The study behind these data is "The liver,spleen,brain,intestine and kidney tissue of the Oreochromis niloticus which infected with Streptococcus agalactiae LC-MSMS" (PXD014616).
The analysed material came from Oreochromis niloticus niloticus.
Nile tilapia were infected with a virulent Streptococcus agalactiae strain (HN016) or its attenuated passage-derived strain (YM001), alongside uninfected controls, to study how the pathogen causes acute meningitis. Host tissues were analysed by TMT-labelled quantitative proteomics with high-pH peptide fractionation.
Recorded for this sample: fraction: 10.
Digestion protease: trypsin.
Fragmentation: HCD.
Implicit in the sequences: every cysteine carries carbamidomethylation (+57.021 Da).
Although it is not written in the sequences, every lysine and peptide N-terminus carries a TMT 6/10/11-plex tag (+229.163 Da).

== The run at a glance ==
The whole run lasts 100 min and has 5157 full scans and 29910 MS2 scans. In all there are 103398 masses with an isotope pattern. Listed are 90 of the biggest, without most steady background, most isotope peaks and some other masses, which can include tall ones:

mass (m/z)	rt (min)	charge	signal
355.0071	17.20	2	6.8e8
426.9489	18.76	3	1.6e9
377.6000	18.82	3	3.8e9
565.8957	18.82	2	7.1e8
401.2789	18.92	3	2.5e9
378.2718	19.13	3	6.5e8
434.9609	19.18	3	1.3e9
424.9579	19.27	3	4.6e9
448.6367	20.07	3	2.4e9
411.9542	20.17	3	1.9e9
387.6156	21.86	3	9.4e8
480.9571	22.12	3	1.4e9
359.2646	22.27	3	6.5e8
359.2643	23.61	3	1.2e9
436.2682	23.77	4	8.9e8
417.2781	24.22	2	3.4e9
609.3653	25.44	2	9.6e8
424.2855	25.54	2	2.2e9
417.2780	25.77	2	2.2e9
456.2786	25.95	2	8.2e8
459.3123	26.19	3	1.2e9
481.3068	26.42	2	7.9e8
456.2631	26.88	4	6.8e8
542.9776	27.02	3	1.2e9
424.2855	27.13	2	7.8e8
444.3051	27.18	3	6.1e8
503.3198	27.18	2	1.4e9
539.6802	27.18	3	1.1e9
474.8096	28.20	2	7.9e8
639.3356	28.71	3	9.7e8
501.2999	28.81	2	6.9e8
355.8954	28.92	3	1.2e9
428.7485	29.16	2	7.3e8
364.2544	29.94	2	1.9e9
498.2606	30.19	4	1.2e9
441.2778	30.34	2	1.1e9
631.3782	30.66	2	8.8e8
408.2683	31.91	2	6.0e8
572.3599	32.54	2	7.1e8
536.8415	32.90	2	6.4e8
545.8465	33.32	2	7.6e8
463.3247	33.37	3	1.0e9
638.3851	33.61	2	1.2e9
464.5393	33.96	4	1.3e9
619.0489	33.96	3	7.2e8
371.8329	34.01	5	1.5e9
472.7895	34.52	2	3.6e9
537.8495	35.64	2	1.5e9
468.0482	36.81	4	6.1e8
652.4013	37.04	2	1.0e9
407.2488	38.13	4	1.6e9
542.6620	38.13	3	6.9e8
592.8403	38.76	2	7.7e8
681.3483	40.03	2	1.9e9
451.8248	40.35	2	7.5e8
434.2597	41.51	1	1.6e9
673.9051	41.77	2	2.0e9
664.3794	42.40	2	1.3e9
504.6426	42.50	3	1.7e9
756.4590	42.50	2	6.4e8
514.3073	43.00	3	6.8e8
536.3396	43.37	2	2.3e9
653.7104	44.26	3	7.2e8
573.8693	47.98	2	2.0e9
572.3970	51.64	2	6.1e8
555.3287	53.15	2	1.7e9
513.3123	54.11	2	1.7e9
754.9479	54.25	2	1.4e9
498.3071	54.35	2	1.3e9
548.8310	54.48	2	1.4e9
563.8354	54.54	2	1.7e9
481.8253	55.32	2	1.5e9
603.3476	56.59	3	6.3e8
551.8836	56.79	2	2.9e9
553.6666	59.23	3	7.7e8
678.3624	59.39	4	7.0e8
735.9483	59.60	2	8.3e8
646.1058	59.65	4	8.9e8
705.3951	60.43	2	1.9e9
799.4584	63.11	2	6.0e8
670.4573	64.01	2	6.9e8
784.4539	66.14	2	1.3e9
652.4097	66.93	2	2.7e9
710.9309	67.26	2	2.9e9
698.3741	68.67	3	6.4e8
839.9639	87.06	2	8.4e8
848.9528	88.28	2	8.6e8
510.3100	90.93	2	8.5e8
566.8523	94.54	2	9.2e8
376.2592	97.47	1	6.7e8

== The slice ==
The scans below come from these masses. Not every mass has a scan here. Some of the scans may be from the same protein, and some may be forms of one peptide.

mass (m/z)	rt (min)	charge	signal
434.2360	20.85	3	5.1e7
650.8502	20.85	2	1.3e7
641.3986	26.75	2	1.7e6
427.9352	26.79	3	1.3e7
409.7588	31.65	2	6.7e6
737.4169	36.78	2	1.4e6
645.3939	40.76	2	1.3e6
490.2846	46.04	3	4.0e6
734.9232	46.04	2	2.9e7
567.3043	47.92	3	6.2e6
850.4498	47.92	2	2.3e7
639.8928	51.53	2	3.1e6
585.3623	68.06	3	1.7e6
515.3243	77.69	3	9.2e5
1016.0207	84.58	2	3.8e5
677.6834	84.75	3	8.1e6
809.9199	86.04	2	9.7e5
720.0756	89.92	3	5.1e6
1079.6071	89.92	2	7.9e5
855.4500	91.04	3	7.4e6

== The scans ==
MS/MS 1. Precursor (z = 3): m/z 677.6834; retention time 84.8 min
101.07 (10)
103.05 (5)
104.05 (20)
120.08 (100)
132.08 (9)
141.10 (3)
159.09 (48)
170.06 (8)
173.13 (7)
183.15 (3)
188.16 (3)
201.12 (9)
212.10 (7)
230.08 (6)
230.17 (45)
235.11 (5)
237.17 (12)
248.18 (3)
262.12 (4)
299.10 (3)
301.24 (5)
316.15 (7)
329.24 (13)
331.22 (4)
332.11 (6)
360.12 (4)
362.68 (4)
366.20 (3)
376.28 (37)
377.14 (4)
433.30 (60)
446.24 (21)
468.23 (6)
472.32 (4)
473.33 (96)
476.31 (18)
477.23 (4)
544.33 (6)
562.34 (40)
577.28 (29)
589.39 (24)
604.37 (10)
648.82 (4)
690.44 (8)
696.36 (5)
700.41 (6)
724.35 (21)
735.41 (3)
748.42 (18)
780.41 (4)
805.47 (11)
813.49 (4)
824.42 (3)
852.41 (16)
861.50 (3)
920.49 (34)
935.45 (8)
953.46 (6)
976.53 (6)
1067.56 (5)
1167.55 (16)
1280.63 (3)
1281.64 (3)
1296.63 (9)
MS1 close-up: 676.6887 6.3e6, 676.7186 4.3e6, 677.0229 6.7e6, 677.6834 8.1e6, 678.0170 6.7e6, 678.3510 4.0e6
Top candidate: VFITDDFNDMMPK (confidence 0.99)
Ions assigned:
| m/z | ion |
|---|---|
| 376.28 | y1 |
| 473.33 | y2 |
| 237.17 | y2(2+) |
| 604.37 | y3 |
| 735.41 | y4 |
| 329.24 | b1 |
| 476.31 | b2 |
| 589.39 | b3 |
| 690.44 | b4 |
| 805.47 | b5 |
| 920.49 | b6 |
| 1067.56 | b7 |
| 1296.63 | b9 |
| 301.24 | a1 |
| 230.08 | int. ND |
| 262.12 | int. FN |
| 332.11 | int. TDD |
| 377.14 | int. DFN |
| 477.23 | int. FITD |
| 104.05 | imm. M |
| 120.08 | imm. F |
| 230.17 | whole tag |
Likely interfering peptide: TDMFQTVDLWEGK, charge 3, m/z 676.69; its peaks: y2 433.30, b2 446.24, y3 562.34, b3 577.28, b4 724.35, y4 748.42, b5 852.41, y5 861.50, b6 953.46, y6 976.53, b8 1167.55, b9 1280.63

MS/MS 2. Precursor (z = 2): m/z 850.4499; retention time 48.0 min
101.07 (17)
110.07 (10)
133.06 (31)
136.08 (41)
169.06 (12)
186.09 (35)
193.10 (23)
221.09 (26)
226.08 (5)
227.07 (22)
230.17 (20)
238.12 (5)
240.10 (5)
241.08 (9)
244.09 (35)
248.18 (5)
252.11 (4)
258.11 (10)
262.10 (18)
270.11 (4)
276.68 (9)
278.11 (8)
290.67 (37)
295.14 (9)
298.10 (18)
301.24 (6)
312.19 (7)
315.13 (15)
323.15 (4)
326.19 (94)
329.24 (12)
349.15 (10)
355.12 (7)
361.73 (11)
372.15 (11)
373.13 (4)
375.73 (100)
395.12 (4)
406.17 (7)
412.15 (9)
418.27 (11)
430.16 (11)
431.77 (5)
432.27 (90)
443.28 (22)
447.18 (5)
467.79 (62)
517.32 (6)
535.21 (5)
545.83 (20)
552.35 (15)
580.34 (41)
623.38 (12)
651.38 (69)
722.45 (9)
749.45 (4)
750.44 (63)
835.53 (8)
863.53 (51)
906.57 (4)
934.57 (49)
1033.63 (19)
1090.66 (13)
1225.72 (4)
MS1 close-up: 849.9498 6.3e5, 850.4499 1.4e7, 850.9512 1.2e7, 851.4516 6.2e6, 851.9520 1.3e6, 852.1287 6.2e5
Top candidate: VNHAVLAVGYGQEN (confidence 0.99)
Ions assigned:
| m/z | ion |
|---|---|
| 133.06 | y1 |
| 262.10 | y2 |
| 447.18 | y4 |
| 329.24 | b1 |
| 443.28 | b2 |
| 580.34 | b3 |
| 651.38 | b4 |
| 750.44 | b5 |
| 863.53 | b6 |
| 934.57 | b7 |
| 467.79 | b7(2+) |
| 1033.63 | b8 |
| 517.32 | b8(2+) |
| 1090.66 | b9 |
| 545.83 | b9(2+) |
| 244.09 | y2-H2O |
| 372.15 | y3-H2O |
| 373.13 | y3-NH3 |
| 430.16 | y4-NH3 |
| 301.24 | a1 |
| 552.35 | a3 |
| 623.38 | a4 |
| 722.45 | a5 |
| 835.53 | a6 |
| 906.57 | a7 |
| 186.09 | int. GQ |
| 193.10 | int. GY-CO |
| 221.09 | int. GY |
| 240.10 | int. QE-H2O |
| 252.11 | int. NH |
| 258.11 | int. QE |
| 278.11 | int. GYG |
| 315.13 | int. GQE |
| 323.15 | int. NHA |
| 349.15 | int. YGQ |
| 406.17 | int. GYGQ |
| 101.07 | imm. Q |
| 110.07 | imm. H |
| 136.08 | imm. Y |
| 230.17 | whole tag |

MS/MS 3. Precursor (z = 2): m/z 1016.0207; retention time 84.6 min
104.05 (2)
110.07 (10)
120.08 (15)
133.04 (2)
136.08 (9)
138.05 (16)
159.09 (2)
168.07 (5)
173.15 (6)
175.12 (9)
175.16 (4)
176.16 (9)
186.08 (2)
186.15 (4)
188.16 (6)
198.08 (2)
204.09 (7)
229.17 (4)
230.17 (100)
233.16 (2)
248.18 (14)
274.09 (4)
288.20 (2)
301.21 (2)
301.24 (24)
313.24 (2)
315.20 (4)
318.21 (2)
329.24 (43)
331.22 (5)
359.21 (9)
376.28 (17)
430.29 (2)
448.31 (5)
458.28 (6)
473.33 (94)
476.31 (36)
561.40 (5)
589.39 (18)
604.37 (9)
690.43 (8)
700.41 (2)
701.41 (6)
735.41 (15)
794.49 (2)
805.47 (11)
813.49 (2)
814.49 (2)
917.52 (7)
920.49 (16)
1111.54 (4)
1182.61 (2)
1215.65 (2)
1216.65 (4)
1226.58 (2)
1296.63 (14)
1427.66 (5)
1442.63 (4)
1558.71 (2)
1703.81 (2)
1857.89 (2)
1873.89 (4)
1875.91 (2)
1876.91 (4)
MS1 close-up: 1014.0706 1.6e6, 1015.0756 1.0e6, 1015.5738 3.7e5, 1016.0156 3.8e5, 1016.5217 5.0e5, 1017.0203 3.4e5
The same neutral mass as scan 1, in a different charge state and at about the same time. The peaks in common include scan 1's b4, b5, b6, b9, y1, y2, y3 and y4.
Top candidate: VFITDDFNDMMPK (confidence 0.99)
Ions assigned:
| m/z | ion |
|---|---|
| 376.28 | y1 |
| 473.33 | y2 |
| 604.37 | y3 |
| 735.41 | y4 |
| 1111.54 | y7 |
| 1226.58 | y8 |
| 1442.63 | y10 |
| 329.24 | b1 |
| 476.31 | b2 |
| 589.39 | b3 |
| 690.43 | b4 |
| 805.47 | b5 |
| 920.49 | b6 |
| 1296.63 | b9 |
| 1427.66 | b10 |
| 1558.71 | b11 |
| 301.24 | a1 |
| 448.31 | a2 |
| 561.40 | a3 |
| 104.05 | imm. M |
| 120.08 | imm. F |
| 230.17 | whole tag |

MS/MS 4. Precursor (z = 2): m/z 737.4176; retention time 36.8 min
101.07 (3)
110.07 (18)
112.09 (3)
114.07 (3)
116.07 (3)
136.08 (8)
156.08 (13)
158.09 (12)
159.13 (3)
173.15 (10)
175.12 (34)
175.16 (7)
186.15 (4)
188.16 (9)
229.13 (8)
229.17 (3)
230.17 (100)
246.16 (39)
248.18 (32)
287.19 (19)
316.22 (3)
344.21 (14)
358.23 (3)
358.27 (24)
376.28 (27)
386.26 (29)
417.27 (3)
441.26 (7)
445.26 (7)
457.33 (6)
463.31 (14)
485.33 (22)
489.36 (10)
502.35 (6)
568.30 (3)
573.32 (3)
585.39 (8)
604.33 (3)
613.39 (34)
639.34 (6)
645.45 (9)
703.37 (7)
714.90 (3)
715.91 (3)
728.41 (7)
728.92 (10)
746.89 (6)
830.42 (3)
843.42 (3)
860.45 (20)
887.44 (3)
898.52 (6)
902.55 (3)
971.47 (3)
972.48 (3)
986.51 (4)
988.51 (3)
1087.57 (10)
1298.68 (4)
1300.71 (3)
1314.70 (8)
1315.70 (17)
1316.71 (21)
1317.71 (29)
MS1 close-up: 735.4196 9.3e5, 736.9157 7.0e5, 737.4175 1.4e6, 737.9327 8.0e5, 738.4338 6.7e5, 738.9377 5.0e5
Top candidate: GVVQPTSISEAR via the M+1 peak (confidence 0.99)
Ions assigned:
| m/z | ion |
|---|---|
| 175.12 | y1 |
| 246.16 | y2 |
| 860.45 | y8 |
| 988.51 | y9 |
| 1087.57 | y10 |
| 287.19 | b1 |
| 386.26 | b2 |
| 485.33 | b3 |
| 613.39 | b4 |
| 898.52 | b7 |
| 158.09 | y1-NH3 |
| 229.13 | y2-NH3 |
| 843.42 | y8-NH3 |
| 971.47 | y9-NH3 |
| 358.27 | a2 |
| 457.33 | a3 |
| 585.39 | a4 |
| 728.41 | prec-NH3(2+) |
| 101.07 | imm. Q |
| 112.09 | imm. R-NH3 |
| 230.17 | whole tag |
| 972.48 | y9-NH3+i |

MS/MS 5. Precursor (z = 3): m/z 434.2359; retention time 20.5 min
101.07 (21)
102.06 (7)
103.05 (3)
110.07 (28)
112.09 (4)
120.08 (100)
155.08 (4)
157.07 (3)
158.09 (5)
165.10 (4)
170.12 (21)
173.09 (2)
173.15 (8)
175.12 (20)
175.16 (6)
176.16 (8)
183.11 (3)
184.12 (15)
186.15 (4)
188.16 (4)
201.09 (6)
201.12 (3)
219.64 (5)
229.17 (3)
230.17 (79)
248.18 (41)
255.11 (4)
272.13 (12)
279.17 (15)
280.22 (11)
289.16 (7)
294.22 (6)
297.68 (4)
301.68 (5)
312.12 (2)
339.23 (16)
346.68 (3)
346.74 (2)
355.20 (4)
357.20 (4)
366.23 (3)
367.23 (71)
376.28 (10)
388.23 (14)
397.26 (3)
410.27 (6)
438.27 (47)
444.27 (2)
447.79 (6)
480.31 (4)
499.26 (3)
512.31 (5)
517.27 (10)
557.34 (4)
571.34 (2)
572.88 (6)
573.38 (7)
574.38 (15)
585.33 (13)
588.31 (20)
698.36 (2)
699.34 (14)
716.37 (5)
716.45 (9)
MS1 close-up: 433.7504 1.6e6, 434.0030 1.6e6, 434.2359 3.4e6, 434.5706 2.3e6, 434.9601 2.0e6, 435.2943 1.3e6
Top candidate: HAFQAEVNR (confidence 0.99)
Ions assigned:
| m/z | ion |
|---|---|
| 175.12 | y1 |
| 289.16 | y2 |
| 388.23 | y3 |
| 517.27 | y4 |
| 588.31 | y5 |
| 716.37 | y6 |
| 367.23 | b1 |
| 184.12 | b1(2+) |
| 438.27 | b2 |
| 219.64 | b2(2+) |
| 585.33 | b3 |
| 357.20 | b4(2+) |
| 158.09 | y1-NH3 |
| 272.13 | y2-NH3 |
| 499.26 | y4-H2O |
| 698.36 | y6-H2O |
| 699.34 | y6-NH3 |
| 339.23 | a1 |
| 410.27 | a2 |
| 557.34 | a3 |
| 173.09 | int. AE-CO |
| 201.09 | int. AE |
| 101.07 | imm. Q |
| 102.06 | imm. E |
| 110.07 | imm. H |
| 112.09 | imm. R-NH3 |
| 120.08 | imm. F |
| 230.17 | whole tag |

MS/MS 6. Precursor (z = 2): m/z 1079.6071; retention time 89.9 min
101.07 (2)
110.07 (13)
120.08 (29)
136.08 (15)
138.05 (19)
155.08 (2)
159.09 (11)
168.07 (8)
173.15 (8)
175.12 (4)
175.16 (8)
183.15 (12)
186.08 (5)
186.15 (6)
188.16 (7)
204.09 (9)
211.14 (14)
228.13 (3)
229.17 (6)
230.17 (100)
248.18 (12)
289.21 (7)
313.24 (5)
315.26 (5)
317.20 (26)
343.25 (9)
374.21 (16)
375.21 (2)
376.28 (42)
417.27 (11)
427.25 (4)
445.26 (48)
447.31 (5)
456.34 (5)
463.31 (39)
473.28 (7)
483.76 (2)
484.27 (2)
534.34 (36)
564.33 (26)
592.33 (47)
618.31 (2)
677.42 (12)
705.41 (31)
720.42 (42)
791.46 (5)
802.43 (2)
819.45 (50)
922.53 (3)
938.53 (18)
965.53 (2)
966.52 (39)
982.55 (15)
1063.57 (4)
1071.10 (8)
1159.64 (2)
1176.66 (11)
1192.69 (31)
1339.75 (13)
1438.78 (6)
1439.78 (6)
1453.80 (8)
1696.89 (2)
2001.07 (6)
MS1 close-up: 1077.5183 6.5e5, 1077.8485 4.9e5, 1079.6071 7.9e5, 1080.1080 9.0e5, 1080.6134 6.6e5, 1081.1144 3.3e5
Top candidate: SQFINFPIYVWASK (confidence 0.99)
Ions assigned:
| m/z | ion |
|---|---|
| 376.28 | y1 |
| 463.31 | y2 |
| 534.34 | y3 |
| 720.42 | y4 |
| 982.55 | y6 |
| 1192.69 | y8 |
| 1453.80 | y10 |
| 317.20 | b1 |
| 445.26 | b2 |
| 592.33 | b3 |
| 705.41 | b4 |
| 819.45 | b5 |
| 966.52 | b6 |
| 1063.57 | b7 |
| 1176.66 | b8 |
| 1438.78 | b10 |
| 965.53 | y6-NH3 |
| 427.25 | b2-H2O |
| 802.43 | b5-NH3 |
| 1159.64 | b8-NH3 |
| 289.21 | a1 |
| 417.27 | a2 |
| 564.33 | a3 |
| 677.42 | a4 |
| 791.46 | a5 |
| 938.53 | a6 |
| 1071.10 | prec-NH3(2+) |
| 183.15 | int. PI-CO |
| 211.14 | int. PI |
| 228.13 | int. IN |
| 374.21 | int. PIY |
| 375.21 | int. FIN |
| 473.28 | int. PIYV |
| 101.07 | imm. Q |
| 120.08 | imm. F |
| 136.08 | imm. Y |
| 159.09 | imm. W |
| 230.17 | whole tag |
| 1439.78 | b10+i |

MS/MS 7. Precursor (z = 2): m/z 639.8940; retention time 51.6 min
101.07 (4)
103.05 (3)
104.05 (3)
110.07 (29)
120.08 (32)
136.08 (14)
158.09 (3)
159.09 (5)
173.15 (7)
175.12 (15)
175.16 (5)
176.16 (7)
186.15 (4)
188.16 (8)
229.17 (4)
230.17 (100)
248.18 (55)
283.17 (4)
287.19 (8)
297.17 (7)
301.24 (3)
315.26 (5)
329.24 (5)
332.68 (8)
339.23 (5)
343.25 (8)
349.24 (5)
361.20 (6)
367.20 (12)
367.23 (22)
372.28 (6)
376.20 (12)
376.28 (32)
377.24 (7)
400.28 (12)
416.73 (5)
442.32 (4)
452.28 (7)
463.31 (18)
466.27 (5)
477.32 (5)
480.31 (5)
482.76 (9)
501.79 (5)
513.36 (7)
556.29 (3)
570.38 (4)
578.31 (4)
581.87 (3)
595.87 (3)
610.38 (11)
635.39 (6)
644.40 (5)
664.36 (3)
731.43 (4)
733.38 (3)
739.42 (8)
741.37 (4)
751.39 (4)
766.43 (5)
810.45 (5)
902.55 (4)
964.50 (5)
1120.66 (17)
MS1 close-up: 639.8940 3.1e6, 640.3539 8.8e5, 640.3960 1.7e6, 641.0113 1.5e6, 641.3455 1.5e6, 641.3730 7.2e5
Top candidate: GLLMSATK (confidence 0.90)
Ions assigned:
| m/z | ion |
|---|---|
| 376.28 | y1 |
| 477.32 | y2 |
| 635.39 | y4 |
| 766.43 | y5 |
| 287.19 | b1 |
| 400.28 | b2 |
| 513.36 | b3 |
| 644.40 | b4 |
| 731.43 | b5 |
| 372.28 | a2 |
| 104.05 | imm. M |
| 230.17 | whole tag |

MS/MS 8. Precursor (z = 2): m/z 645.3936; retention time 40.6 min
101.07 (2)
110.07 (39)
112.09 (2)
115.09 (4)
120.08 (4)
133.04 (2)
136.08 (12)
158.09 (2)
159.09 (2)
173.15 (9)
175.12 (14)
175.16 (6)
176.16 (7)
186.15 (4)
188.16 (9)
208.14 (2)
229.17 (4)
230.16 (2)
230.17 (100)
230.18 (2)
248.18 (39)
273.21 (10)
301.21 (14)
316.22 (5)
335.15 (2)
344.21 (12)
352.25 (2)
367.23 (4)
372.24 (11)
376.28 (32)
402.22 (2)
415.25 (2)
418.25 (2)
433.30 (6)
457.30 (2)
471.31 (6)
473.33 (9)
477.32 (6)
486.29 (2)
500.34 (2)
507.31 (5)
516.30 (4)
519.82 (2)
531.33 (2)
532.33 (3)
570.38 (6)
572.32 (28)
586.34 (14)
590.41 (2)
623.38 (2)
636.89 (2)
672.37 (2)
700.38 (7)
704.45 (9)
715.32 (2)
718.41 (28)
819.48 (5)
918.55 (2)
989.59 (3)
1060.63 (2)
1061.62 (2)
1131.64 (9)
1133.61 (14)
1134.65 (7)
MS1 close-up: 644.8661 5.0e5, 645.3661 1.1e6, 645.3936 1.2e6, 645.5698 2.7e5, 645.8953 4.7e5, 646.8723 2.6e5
Top candidate: AAVDNLTK (confidence 0.99)
Ions assigned:
| m/z | ion |
|---|---|
| 376.28 | y1 |
| 477.32 | y2 |
| 590.41 | y3 |
| 704.45 | y4 |
| 819.48 | y5 |
| 918.55 | y6 |
| 989.59 | y7 |
| 301.21 | b1 |
| 372.24 | b2 |
| 471.31 | b3 |
| 586.34 | b4 |
| 700.38 | b5 |
| 344.21 | y4-NH3(2+) |
| 486.29 | y7-H2O(2+) |
| 273.21 | a1 |
| 230.17 | whole tag |

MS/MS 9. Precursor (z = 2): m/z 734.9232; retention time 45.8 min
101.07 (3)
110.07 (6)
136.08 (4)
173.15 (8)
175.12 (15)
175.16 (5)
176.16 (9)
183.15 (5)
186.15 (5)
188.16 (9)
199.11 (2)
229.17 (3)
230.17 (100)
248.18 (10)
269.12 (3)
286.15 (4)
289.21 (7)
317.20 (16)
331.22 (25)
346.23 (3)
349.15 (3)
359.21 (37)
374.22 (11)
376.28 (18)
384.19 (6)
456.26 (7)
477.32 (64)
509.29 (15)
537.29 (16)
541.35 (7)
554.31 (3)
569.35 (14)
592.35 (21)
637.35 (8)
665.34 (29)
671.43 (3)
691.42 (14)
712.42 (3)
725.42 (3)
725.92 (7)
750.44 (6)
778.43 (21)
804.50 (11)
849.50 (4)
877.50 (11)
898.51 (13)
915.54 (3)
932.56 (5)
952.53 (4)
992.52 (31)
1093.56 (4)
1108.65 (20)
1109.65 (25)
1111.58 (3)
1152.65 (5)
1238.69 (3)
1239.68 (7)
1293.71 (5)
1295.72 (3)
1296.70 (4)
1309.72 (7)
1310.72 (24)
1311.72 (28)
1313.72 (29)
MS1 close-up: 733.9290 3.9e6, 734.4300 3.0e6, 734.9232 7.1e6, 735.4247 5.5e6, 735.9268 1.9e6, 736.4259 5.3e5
Top candidate: SGYQLVDTK (confidence 0.99)
Ions assigned:
| m/z | ion |
|---|---|
| 376.28 | y1 |
| 477.32 | y2 |
| 592.35 | y3 |
| 691.42 | y4 |
| 804.50 | y5 |
| 932.56 | y6 |
| 1152.65 | y8 |
| 317.20 | b1 |
| 374.22 | b2 |
| 537.29 | b3 |
| 665.34 | b4 |
| 778.43 | b5 |
| 877.50 | b6 |
| 992.52 | b7 |
| 915.54 | y6-NH3 |
| 289.21 | a1 |
| 346.23 | a2 |
| 509.29 | a3 |
| 637.35 | a4 |
| 750.44 | a5 |
| 849.50 | a6 |
| 725.92 | prec-H2O(2+) |
| 349.15 | int. GYQ |
| 101.07 | imm. Q |
| 136.08 | imm. Y |
| 230.17 | whole tag |

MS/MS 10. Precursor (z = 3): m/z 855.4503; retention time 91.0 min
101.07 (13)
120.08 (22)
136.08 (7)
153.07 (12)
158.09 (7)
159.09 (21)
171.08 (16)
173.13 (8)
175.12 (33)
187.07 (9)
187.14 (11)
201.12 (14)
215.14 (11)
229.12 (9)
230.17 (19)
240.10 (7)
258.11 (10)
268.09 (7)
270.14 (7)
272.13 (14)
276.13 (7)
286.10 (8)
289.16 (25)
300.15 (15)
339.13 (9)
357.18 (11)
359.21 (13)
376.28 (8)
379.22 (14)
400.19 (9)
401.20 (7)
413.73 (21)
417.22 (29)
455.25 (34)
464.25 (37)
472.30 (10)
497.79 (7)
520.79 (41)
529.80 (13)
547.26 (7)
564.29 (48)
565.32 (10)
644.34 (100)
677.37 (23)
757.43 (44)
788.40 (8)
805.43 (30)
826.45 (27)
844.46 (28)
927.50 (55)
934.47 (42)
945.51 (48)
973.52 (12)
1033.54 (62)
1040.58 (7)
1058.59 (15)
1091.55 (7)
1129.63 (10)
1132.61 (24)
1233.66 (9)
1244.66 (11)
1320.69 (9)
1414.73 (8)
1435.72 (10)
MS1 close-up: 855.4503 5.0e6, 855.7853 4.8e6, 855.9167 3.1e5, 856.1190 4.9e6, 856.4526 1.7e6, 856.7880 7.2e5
Top candidate: ELGDISTLADSTVVEQLFQNR (confidence 0.99)
Ions assigned:
| m/z | ion |
|---|---|
| 175.12 | y1 |
| 289.16 | y2 |
| 417.22 | y3 |
| 564.29 | y4 |
| 677.37 | y5 |
| 805.43 | y6 |
| 934.47 | y7 |
| 1033.54 | y8 |
| 1132.61 | y9 |
| 1233.66 | y10 |
| 1320.69 | y11 |
| 1435.72 | y12 |
| 359.21 | b1 |
| 472.30 | b2 |
| 644.34 | b4 |
| 757.43 | b5 |
| 844.46 | b6 |
| 945.51 | b7 |
| 1058.59 | b8 |
| 1129.63 | b9 |
| 1244.66 | b10 |
| 158.09 | y1-NH3 |
| 272.13 | y2-NH3 |
| 400.19 | y3-NH3 |
| 547.26 | y4-NH3 |
| 788.40 | y6-NH3 |
| 826.45 | b6-H2O |
| 927.50 | b7-H2O |
| 1040.58 | b8-H2O |
| 1414.73 | b12-H2O |
| 173.13 | int. IS-CO |
| 187.07 | int. AD |
| 187.14 | int. TL-CO |
| 201.12 | int. IS |
| 215.14 | int. TL |
| 229.12 | int. DI |
| 240.10 | int. EQ-H2O |
| 258.11 | int. EQ |
| 276.13 | int. FQ |
| 300.15 | int. LAD |
| 357.18 | int. VEQ |
| 401.20 | int. TLAD |
| 101.07 | imm. Q |
| 120.08 | imm. F |
| 230.17 | whole tag |

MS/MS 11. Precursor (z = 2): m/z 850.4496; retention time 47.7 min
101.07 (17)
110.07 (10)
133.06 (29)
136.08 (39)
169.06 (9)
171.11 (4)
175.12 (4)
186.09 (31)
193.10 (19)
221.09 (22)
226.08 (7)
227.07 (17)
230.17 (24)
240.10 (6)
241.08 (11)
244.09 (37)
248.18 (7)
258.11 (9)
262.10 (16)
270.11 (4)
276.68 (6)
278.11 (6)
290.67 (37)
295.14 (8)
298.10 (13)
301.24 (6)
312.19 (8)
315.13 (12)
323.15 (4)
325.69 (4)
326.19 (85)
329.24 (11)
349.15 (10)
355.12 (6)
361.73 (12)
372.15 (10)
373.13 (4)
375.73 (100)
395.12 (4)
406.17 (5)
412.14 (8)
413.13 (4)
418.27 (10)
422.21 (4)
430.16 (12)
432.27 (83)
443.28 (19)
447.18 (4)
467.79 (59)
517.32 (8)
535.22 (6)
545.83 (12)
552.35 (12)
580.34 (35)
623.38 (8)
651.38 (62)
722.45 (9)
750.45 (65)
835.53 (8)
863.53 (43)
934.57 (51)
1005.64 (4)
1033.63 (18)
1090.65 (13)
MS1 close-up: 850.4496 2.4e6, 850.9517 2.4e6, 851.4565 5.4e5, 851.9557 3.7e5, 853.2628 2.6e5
The same precursor as scan 2 and at about the same time. Recurring here: that scan's b7(2+), b8, b8(2+), b9, b9(2+), y1, y2 and y4.
Top candidate: VNHAVLAVGYGQEN (confidence 0.99)
Ions assigned:
| m/z | ion |
|---|---|
| 133.06 | y1 |
| 262.10 | y2 |
| 447.18 | y4 |
| 329.24 | b1 |
| 443.28 | b2 |
| 580.34 | b3 |
| 651.38 | b4 |
| 750.45 | b5 |
| 863.53 | b6 |
| 934.57 | b7 |
| 467.79 | b7(2+) |
| 1033.63 | b8 |
| 517.32 | b8(2+) |
| 1090.65 | b9 |
| 545.83 | b9(2+) |
| 244.09 | y2-H2O |
| 372.15 | y3-H2O |
| 373.13 | y3-NH3 |
| 430.16 | y4-NH3 |
| 301.24 | a1 |
| 552.35 | a3 |
| 623.38 | a4 |
| 722.45 | a5 |
| 835.53 | a6 |
| 1005.64 | a8 |
| 171.11 | int. AV |
| 186.09 | int. GQ |
| 193.10 | int. GY-CO |
| 221.09 | int. GY |
| 240.10 | int. QE-H2O |
| 258.11 | int. QE |
| 278.11 | int. GYG |
| 315.13 | int. GQE |
| 323.15 | int. NHA |
| 349.15 | int. YGQ |
| 406.17 | int. GYGQ |
| 422.21 | int. NHAV |
| 101.07 | imm. Q |
| 110.07 | imm. H |
| 136.08 | imm. Y |
| 230.17 | whole tag |

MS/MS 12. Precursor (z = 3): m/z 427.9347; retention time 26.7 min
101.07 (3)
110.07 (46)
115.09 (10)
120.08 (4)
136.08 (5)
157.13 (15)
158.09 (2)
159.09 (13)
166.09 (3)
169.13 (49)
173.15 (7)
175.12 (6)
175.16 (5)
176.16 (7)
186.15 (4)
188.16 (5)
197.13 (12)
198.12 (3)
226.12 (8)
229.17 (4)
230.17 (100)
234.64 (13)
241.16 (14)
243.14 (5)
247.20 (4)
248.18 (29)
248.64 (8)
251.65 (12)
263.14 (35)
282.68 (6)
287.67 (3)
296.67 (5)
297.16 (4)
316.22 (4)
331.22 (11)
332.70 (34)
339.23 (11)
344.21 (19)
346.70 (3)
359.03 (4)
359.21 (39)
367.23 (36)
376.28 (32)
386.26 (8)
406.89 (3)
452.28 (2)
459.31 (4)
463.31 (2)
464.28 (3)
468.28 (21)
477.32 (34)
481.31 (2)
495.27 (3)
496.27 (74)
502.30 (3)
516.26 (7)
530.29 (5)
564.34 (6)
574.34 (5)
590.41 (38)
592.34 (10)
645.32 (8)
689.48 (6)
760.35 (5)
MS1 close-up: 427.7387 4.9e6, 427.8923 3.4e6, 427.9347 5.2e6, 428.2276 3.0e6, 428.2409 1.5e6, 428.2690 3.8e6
Top candidate: EHPVLTK (confidence 0.99)
Ions assigned:
| m/z | ion |
|---|---|
| 376.28 | y1 |
| 477.32 | y2 |
| 590.41 | y3 |
| 689.48 | y4 |
| 359.21 | b1 |
| 496.27 | b2 |
| 248.64 | b2(2+) |
| 297.16 | b3(2+) |
| 346.70 | b4(2+) |
| 459.31 | y2-H2O |
| 331.22 | a1 |
| 468.28 | a2 |
| 110.07 | imm. H |
| 230.17 | whole tag |

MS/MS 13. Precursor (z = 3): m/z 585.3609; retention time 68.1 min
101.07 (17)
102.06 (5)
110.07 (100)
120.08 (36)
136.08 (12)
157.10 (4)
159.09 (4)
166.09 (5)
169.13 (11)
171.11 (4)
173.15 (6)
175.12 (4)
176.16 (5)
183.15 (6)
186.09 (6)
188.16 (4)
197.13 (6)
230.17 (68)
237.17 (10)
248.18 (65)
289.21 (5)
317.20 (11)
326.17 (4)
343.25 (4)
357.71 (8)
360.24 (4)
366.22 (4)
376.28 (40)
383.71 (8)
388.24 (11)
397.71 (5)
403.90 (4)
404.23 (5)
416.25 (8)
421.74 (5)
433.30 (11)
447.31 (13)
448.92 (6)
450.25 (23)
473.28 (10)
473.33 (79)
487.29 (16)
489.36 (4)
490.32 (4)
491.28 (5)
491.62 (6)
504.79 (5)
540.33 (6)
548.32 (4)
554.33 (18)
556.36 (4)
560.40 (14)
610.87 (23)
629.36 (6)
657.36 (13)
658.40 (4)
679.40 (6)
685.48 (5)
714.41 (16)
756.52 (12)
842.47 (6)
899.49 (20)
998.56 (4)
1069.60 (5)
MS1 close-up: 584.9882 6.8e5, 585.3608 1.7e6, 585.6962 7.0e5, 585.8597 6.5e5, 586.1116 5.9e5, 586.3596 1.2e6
Top candidate: WAVQQGVAVLPK (confidence 0.99)
Ions assigned:
| m/z | ion |
|---|---|
| 376.28 | y1 |
| 473.33 | y2 |
| 237.17 | y2(2+) |
| 685.48 | y4 |
| 756.52 | y5 |
| 416.25 | b1 |
| 487.29 | b2 |
| 714.41 | b4 |
| 842.47 | b5 |
| 899.49 | b6 |
| 998.56 | b7 |
| 1069.60 | b8 |
| 101.07 | imm. Q |
| 159.09 | imm. W |
| 230.17 | whole tag |

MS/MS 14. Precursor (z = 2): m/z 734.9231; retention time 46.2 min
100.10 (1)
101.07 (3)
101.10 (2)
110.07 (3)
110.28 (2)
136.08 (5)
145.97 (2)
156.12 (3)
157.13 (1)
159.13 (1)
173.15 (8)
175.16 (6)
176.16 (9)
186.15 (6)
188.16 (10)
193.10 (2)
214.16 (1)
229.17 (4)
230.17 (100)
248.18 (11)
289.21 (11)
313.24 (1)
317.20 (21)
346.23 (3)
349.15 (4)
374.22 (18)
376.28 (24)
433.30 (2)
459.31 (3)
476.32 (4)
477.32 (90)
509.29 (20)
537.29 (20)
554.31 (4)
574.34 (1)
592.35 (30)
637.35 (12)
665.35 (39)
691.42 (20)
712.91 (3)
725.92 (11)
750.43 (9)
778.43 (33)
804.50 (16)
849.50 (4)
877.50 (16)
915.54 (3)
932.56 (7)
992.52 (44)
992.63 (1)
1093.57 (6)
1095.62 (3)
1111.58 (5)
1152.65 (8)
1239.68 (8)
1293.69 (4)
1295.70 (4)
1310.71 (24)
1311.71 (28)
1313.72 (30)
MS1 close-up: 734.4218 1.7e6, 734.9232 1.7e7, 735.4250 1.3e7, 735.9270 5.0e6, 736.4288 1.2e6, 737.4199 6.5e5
The same precursor as scan 9 and at about the same time. Recurring here: scan 9's b7, y1, y2, y3, y4, y5, y6 and y8.
Top candidate: SGYQLVDTK (confidence 0.99)
Ions assigned:
| m/z | ion |
|---|---|
| 376.28 | y1 |
| 477.32 | y2 |
| 592.35 | y3 |
| 691.42 | y4 |
| 804.50 | y5 |
| 932.56 | y6 |
| 1095.62 | y7 |
| 1152.65 | y8 |
| 317.20 | b1 |
| 374.22 | b2 |
| 537.29 | b3 |
| 665.35 | b4 |
| 778.43 | b5 |
| 877.50 | b6 |
| 992.52 | b7 |
| 1093.57 | b8 |
| 459.31 | y2-H2O |
| 574.34 | y3-H2O |
| 915.54 | y6-NH3 |
| 289.21 | a1 |
| 346.23 | a2 |
| 509.29 | a3 |
| 637.35 | a4 |
| 750.43 | a5 |
| 849.50 | a6 |
| 725.92 | prec-H2O(2+) |
| 349.15 | int. GYQ |
| 101.07 | imm. Q |
| 136.08 | imm. Y |
| 230.17 | whole tag |

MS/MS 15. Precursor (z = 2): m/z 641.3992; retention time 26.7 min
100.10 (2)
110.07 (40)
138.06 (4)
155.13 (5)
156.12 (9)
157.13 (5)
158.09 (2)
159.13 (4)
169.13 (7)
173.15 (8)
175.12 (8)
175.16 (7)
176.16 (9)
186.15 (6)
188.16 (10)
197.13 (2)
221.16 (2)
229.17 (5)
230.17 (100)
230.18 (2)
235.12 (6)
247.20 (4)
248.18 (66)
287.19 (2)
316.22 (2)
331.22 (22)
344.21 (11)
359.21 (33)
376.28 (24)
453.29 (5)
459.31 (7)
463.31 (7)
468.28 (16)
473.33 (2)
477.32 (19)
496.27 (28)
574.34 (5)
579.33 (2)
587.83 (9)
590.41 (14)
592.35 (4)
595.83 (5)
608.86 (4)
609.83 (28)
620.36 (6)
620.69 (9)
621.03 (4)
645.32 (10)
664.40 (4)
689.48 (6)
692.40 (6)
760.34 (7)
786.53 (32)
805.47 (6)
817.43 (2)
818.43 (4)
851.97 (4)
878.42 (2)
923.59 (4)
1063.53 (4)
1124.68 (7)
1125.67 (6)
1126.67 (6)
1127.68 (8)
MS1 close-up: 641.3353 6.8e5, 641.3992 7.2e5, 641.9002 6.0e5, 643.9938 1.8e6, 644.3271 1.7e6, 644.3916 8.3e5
The same neutral mass as scan 12, at another charge and at about the same time. Recurring here: scan 12's b1, b2, y1, y2, y3 and y4.
Top candidate: EHPVLTK (confidence 0.99)
Ions assigned:
| m/z | ion |
|---|---|
| 376.28 | y1 |
| 477.32 | y2 |
| 590.41 | y3 |
| 689.48 | y4 |
| 786.53 | y5 |
| 923.59 | y6 |
| 359.21 | b1 |
| 496.27 | b2 |
| 692.40 | b4 |
| 805.47 | b5 |
| 459.31 | y2-H2O |
| 453.29 | y6-H2O(2+) |
| 331.22 | a1 |
| 468.28 | a2 |
| 664.40 | a4 |
| 110.07 | imm. H |
| 230.17 | whole tag |

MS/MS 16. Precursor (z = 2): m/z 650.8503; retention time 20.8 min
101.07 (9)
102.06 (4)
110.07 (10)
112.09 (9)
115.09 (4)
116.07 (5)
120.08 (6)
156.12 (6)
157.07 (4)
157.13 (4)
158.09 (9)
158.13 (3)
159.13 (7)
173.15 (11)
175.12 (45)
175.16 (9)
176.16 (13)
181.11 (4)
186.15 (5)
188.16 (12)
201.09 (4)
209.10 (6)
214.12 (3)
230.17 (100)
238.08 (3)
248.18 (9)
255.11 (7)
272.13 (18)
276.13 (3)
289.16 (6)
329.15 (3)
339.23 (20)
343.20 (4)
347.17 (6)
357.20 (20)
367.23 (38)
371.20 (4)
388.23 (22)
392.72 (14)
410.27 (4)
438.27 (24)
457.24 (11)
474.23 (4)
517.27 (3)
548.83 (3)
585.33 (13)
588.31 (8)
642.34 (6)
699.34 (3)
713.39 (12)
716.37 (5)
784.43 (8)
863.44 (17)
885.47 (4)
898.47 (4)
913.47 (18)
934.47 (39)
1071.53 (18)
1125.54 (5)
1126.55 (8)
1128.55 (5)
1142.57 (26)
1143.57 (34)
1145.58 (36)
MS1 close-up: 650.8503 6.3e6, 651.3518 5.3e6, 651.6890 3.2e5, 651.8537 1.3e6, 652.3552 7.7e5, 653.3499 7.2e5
The same neutral mass as scan 5, at another charge and at about the same time. Shared peaks include scan 5's b3, b4(2+), y1, y2, y3, y4, y5 and y6.
Top candidate: HAFQAEVNR (confidence 0.99)
Ions assigned:
| m/z | ion |
|---|---|
| 175.12 | y1 |
| 289.16 | y2 |
| 388.23 | y3 |
| 517.27 | y4 |
| 588.31 | y5 |
| 716.37 | y6 |
| 863.44 | y7 |
| 934.47 | y8 |
| 367.23 | b1 |
| 438.27 | b2 |
| 585.33 | b3 |
| 713.39 | b4 |
| 357.20 | b4(2+) |
| 784.43 | b5 |
| 392.72 | b5(2+) |
| 913.47 | b6 |
| 457.24 | b6(2+) |
| 158.09 | y1-NH3 |
| 272.13 | y2-NH3 |
| 371.20 | y3-NH3 |
| 699.34 | y6-NH3 |
| 339.23 | a1 |
| 410.27 | a2 |
| 885.47 | a6 |
| 642.34 | prec-NH3(2+) |
| 201.09 | int. AE |
| 214.12 | int. VN |
| 276.13 | int. FQ |
| 329.15 | int. QAE |
| 347.17 | int. AFQ |
| 101.07 | imm. Q |
| 102.06 | imm. E |
| 110.07 | imm. H |
| 112.09 | imm. R-NH3 |
| 120.08 | imm. F |
| 230.17 | whole tag |

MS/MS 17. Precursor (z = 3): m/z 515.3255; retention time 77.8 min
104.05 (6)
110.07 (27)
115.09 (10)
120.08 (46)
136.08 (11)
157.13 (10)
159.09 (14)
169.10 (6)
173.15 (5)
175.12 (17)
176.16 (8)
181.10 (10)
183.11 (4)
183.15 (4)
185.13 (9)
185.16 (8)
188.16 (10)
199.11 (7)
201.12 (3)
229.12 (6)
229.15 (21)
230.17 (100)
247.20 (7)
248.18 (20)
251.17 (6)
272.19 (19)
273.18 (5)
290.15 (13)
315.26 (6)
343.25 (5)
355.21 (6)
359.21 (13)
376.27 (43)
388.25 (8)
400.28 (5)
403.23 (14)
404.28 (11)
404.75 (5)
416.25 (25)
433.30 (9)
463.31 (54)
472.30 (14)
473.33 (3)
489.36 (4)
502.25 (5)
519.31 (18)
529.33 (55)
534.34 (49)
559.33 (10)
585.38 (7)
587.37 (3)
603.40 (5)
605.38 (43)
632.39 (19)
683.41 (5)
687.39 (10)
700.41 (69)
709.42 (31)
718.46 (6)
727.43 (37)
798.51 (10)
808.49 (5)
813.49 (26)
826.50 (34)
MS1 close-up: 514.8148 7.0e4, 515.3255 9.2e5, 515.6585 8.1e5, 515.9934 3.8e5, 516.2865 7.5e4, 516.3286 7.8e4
Top candidate: WLPTVIAASK (confidence 0.99)
Ions assigned:
| m/z | ion |
|---|---|
| 376.27 | y1 |
| 463.31 | y2 |
| 534.34 | y3 |
| 605.38 | y4 |
| 718.46 | y5 |
| 416.25 | b1 |
| 529.33 | b2 |
| 727.43 | b4 |
| 826.50 | b5 |
| 587.37 | y4-H2O |
| 709.42 | b4-H2O |
| 808.49 | b5-H2O |
| 388.25 | a1 |
| 798.51 | a5 |
| 159.09 | imm. W |
| 230.17 | whole tag |

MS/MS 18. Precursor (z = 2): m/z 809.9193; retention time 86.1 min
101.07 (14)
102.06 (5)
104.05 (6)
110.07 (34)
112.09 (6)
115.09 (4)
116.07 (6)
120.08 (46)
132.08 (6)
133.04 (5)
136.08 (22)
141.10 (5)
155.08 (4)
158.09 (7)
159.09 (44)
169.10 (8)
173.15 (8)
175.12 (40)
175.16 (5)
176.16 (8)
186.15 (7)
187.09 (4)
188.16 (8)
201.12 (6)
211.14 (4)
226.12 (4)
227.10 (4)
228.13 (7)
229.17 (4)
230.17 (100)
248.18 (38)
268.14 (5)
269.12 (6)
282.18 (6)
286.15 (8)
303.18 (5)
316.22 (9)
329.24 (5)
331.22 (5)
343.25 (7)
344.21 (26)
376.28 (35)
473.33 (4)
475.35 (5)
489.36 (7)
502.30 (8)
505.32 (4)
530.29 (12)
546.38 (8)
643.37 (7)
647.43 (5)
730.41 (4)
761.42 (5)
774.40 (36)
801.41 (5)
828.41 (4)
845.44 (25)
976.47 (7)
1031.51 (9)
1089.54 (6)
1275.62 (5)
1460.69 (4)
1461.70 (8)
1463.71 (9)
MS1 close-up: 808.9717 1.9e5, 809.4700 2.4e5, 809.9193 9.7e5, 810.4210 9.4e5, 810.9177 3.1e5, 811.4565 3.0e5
Top candidate: NWISDWWVQR (confidence 0.99)
Ions assigned:
| m/z | ion |
|---|---|
| 175.12 | y1 |
| 303.18 | y2 |
| 774.40 | y5 |
| 976.47 | y7 |
| 1089.54 | y8 |
| 1275.62 | y9 |
| 344.21 | b1 |
| 530.29 | b2 |
| 643.37 | b3 |
| 730.41 | b4 |
| 845.44 | b5 |
| 1031.51 | b6 |
| 158.09 | y1-NH3 |
| 286.15 | y2-NH3 |
| 828.41 | b5-NH3 |
| 316.22 | a1 |
| 502.30 | a2 |
| 801.41 | prec-NH3(2+) |
| 101.07 | imm. Q |
| 112.09 | imm. R-NH3 |
| 159.09 | imm. W |
| 230.17 | whole tag |

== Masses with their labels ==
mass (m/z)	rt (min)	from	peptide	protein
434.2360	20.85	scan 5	HAFQAEVNR	HSP90B1
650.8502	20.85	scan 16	HAFQAEVNR	HSP90B1
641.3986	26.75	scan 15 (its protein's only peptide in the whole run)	EHPVLTK	COMTD1 (rests on one peptide)
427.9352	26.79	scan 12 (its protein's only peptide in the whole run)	EHPVLTK	COMTD1 (rests on one peptide)
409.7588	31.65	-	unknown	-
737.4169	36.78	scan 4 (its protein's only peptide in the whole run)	GVVQPTSISEAR via the M+1 peak	B30.2/SPRY domain-containing protein (A0A669BYM2) (rests on one peptide)
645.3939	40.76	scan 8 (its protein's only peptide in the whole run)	AAVDNLTK	PECR (rests on one peptide)
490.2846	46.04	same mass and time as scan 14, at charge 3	SGYQLVDTK	HSP90B1
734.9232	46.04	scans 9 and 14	SGYQLVDTK	HSP90B1
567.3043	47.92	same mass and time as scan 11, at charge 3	VNHAVLAVGYGQEN	CTSH
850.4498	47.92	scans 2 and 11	VNHAVLAVGYGQEN	CTSH
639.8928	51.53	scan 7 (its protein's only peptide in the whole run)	GLLMSATK	SEC14-like lipid binding 7 (A0A669DHD9) (rests on one peptide)
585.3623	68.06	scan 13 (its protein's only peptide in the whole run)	WAVQQGVAVLPK	Zgc:101765 (A0A669BTW8) (rests on one peptide)
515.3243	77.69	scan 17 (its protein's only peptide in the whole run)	WLPTVIAASK	ATG7 (rests on one peptide)
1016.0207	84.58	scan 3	VFITDDFNDMMPK	HSP90B1
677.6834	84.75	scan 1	VFITDDFNDMMPK	HSP90B1
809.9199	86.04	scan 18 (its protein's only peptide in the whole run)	NWISDWWVQR	cratb (rests on one peptide)
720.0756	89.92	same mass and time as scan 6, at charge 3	SQFINFPIYVWASK	HSP90B1
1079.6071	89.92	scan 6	SQFINFPIYVWASK	HSP90B1
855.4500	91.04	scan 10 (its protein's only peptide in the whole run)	ELGDISTLADSTVVEQLFQNR	ACSS2 (rests on one peptide)

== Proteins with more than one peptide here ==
- Scans 1, 3, 5, 6, 9, 14 and 16: 4 peptides of Endoplasmin (HSP90B1, A0A669BCF4). These scans cover residues 76-84, 272-285, 420-432 and 729-737 of its 797 residues.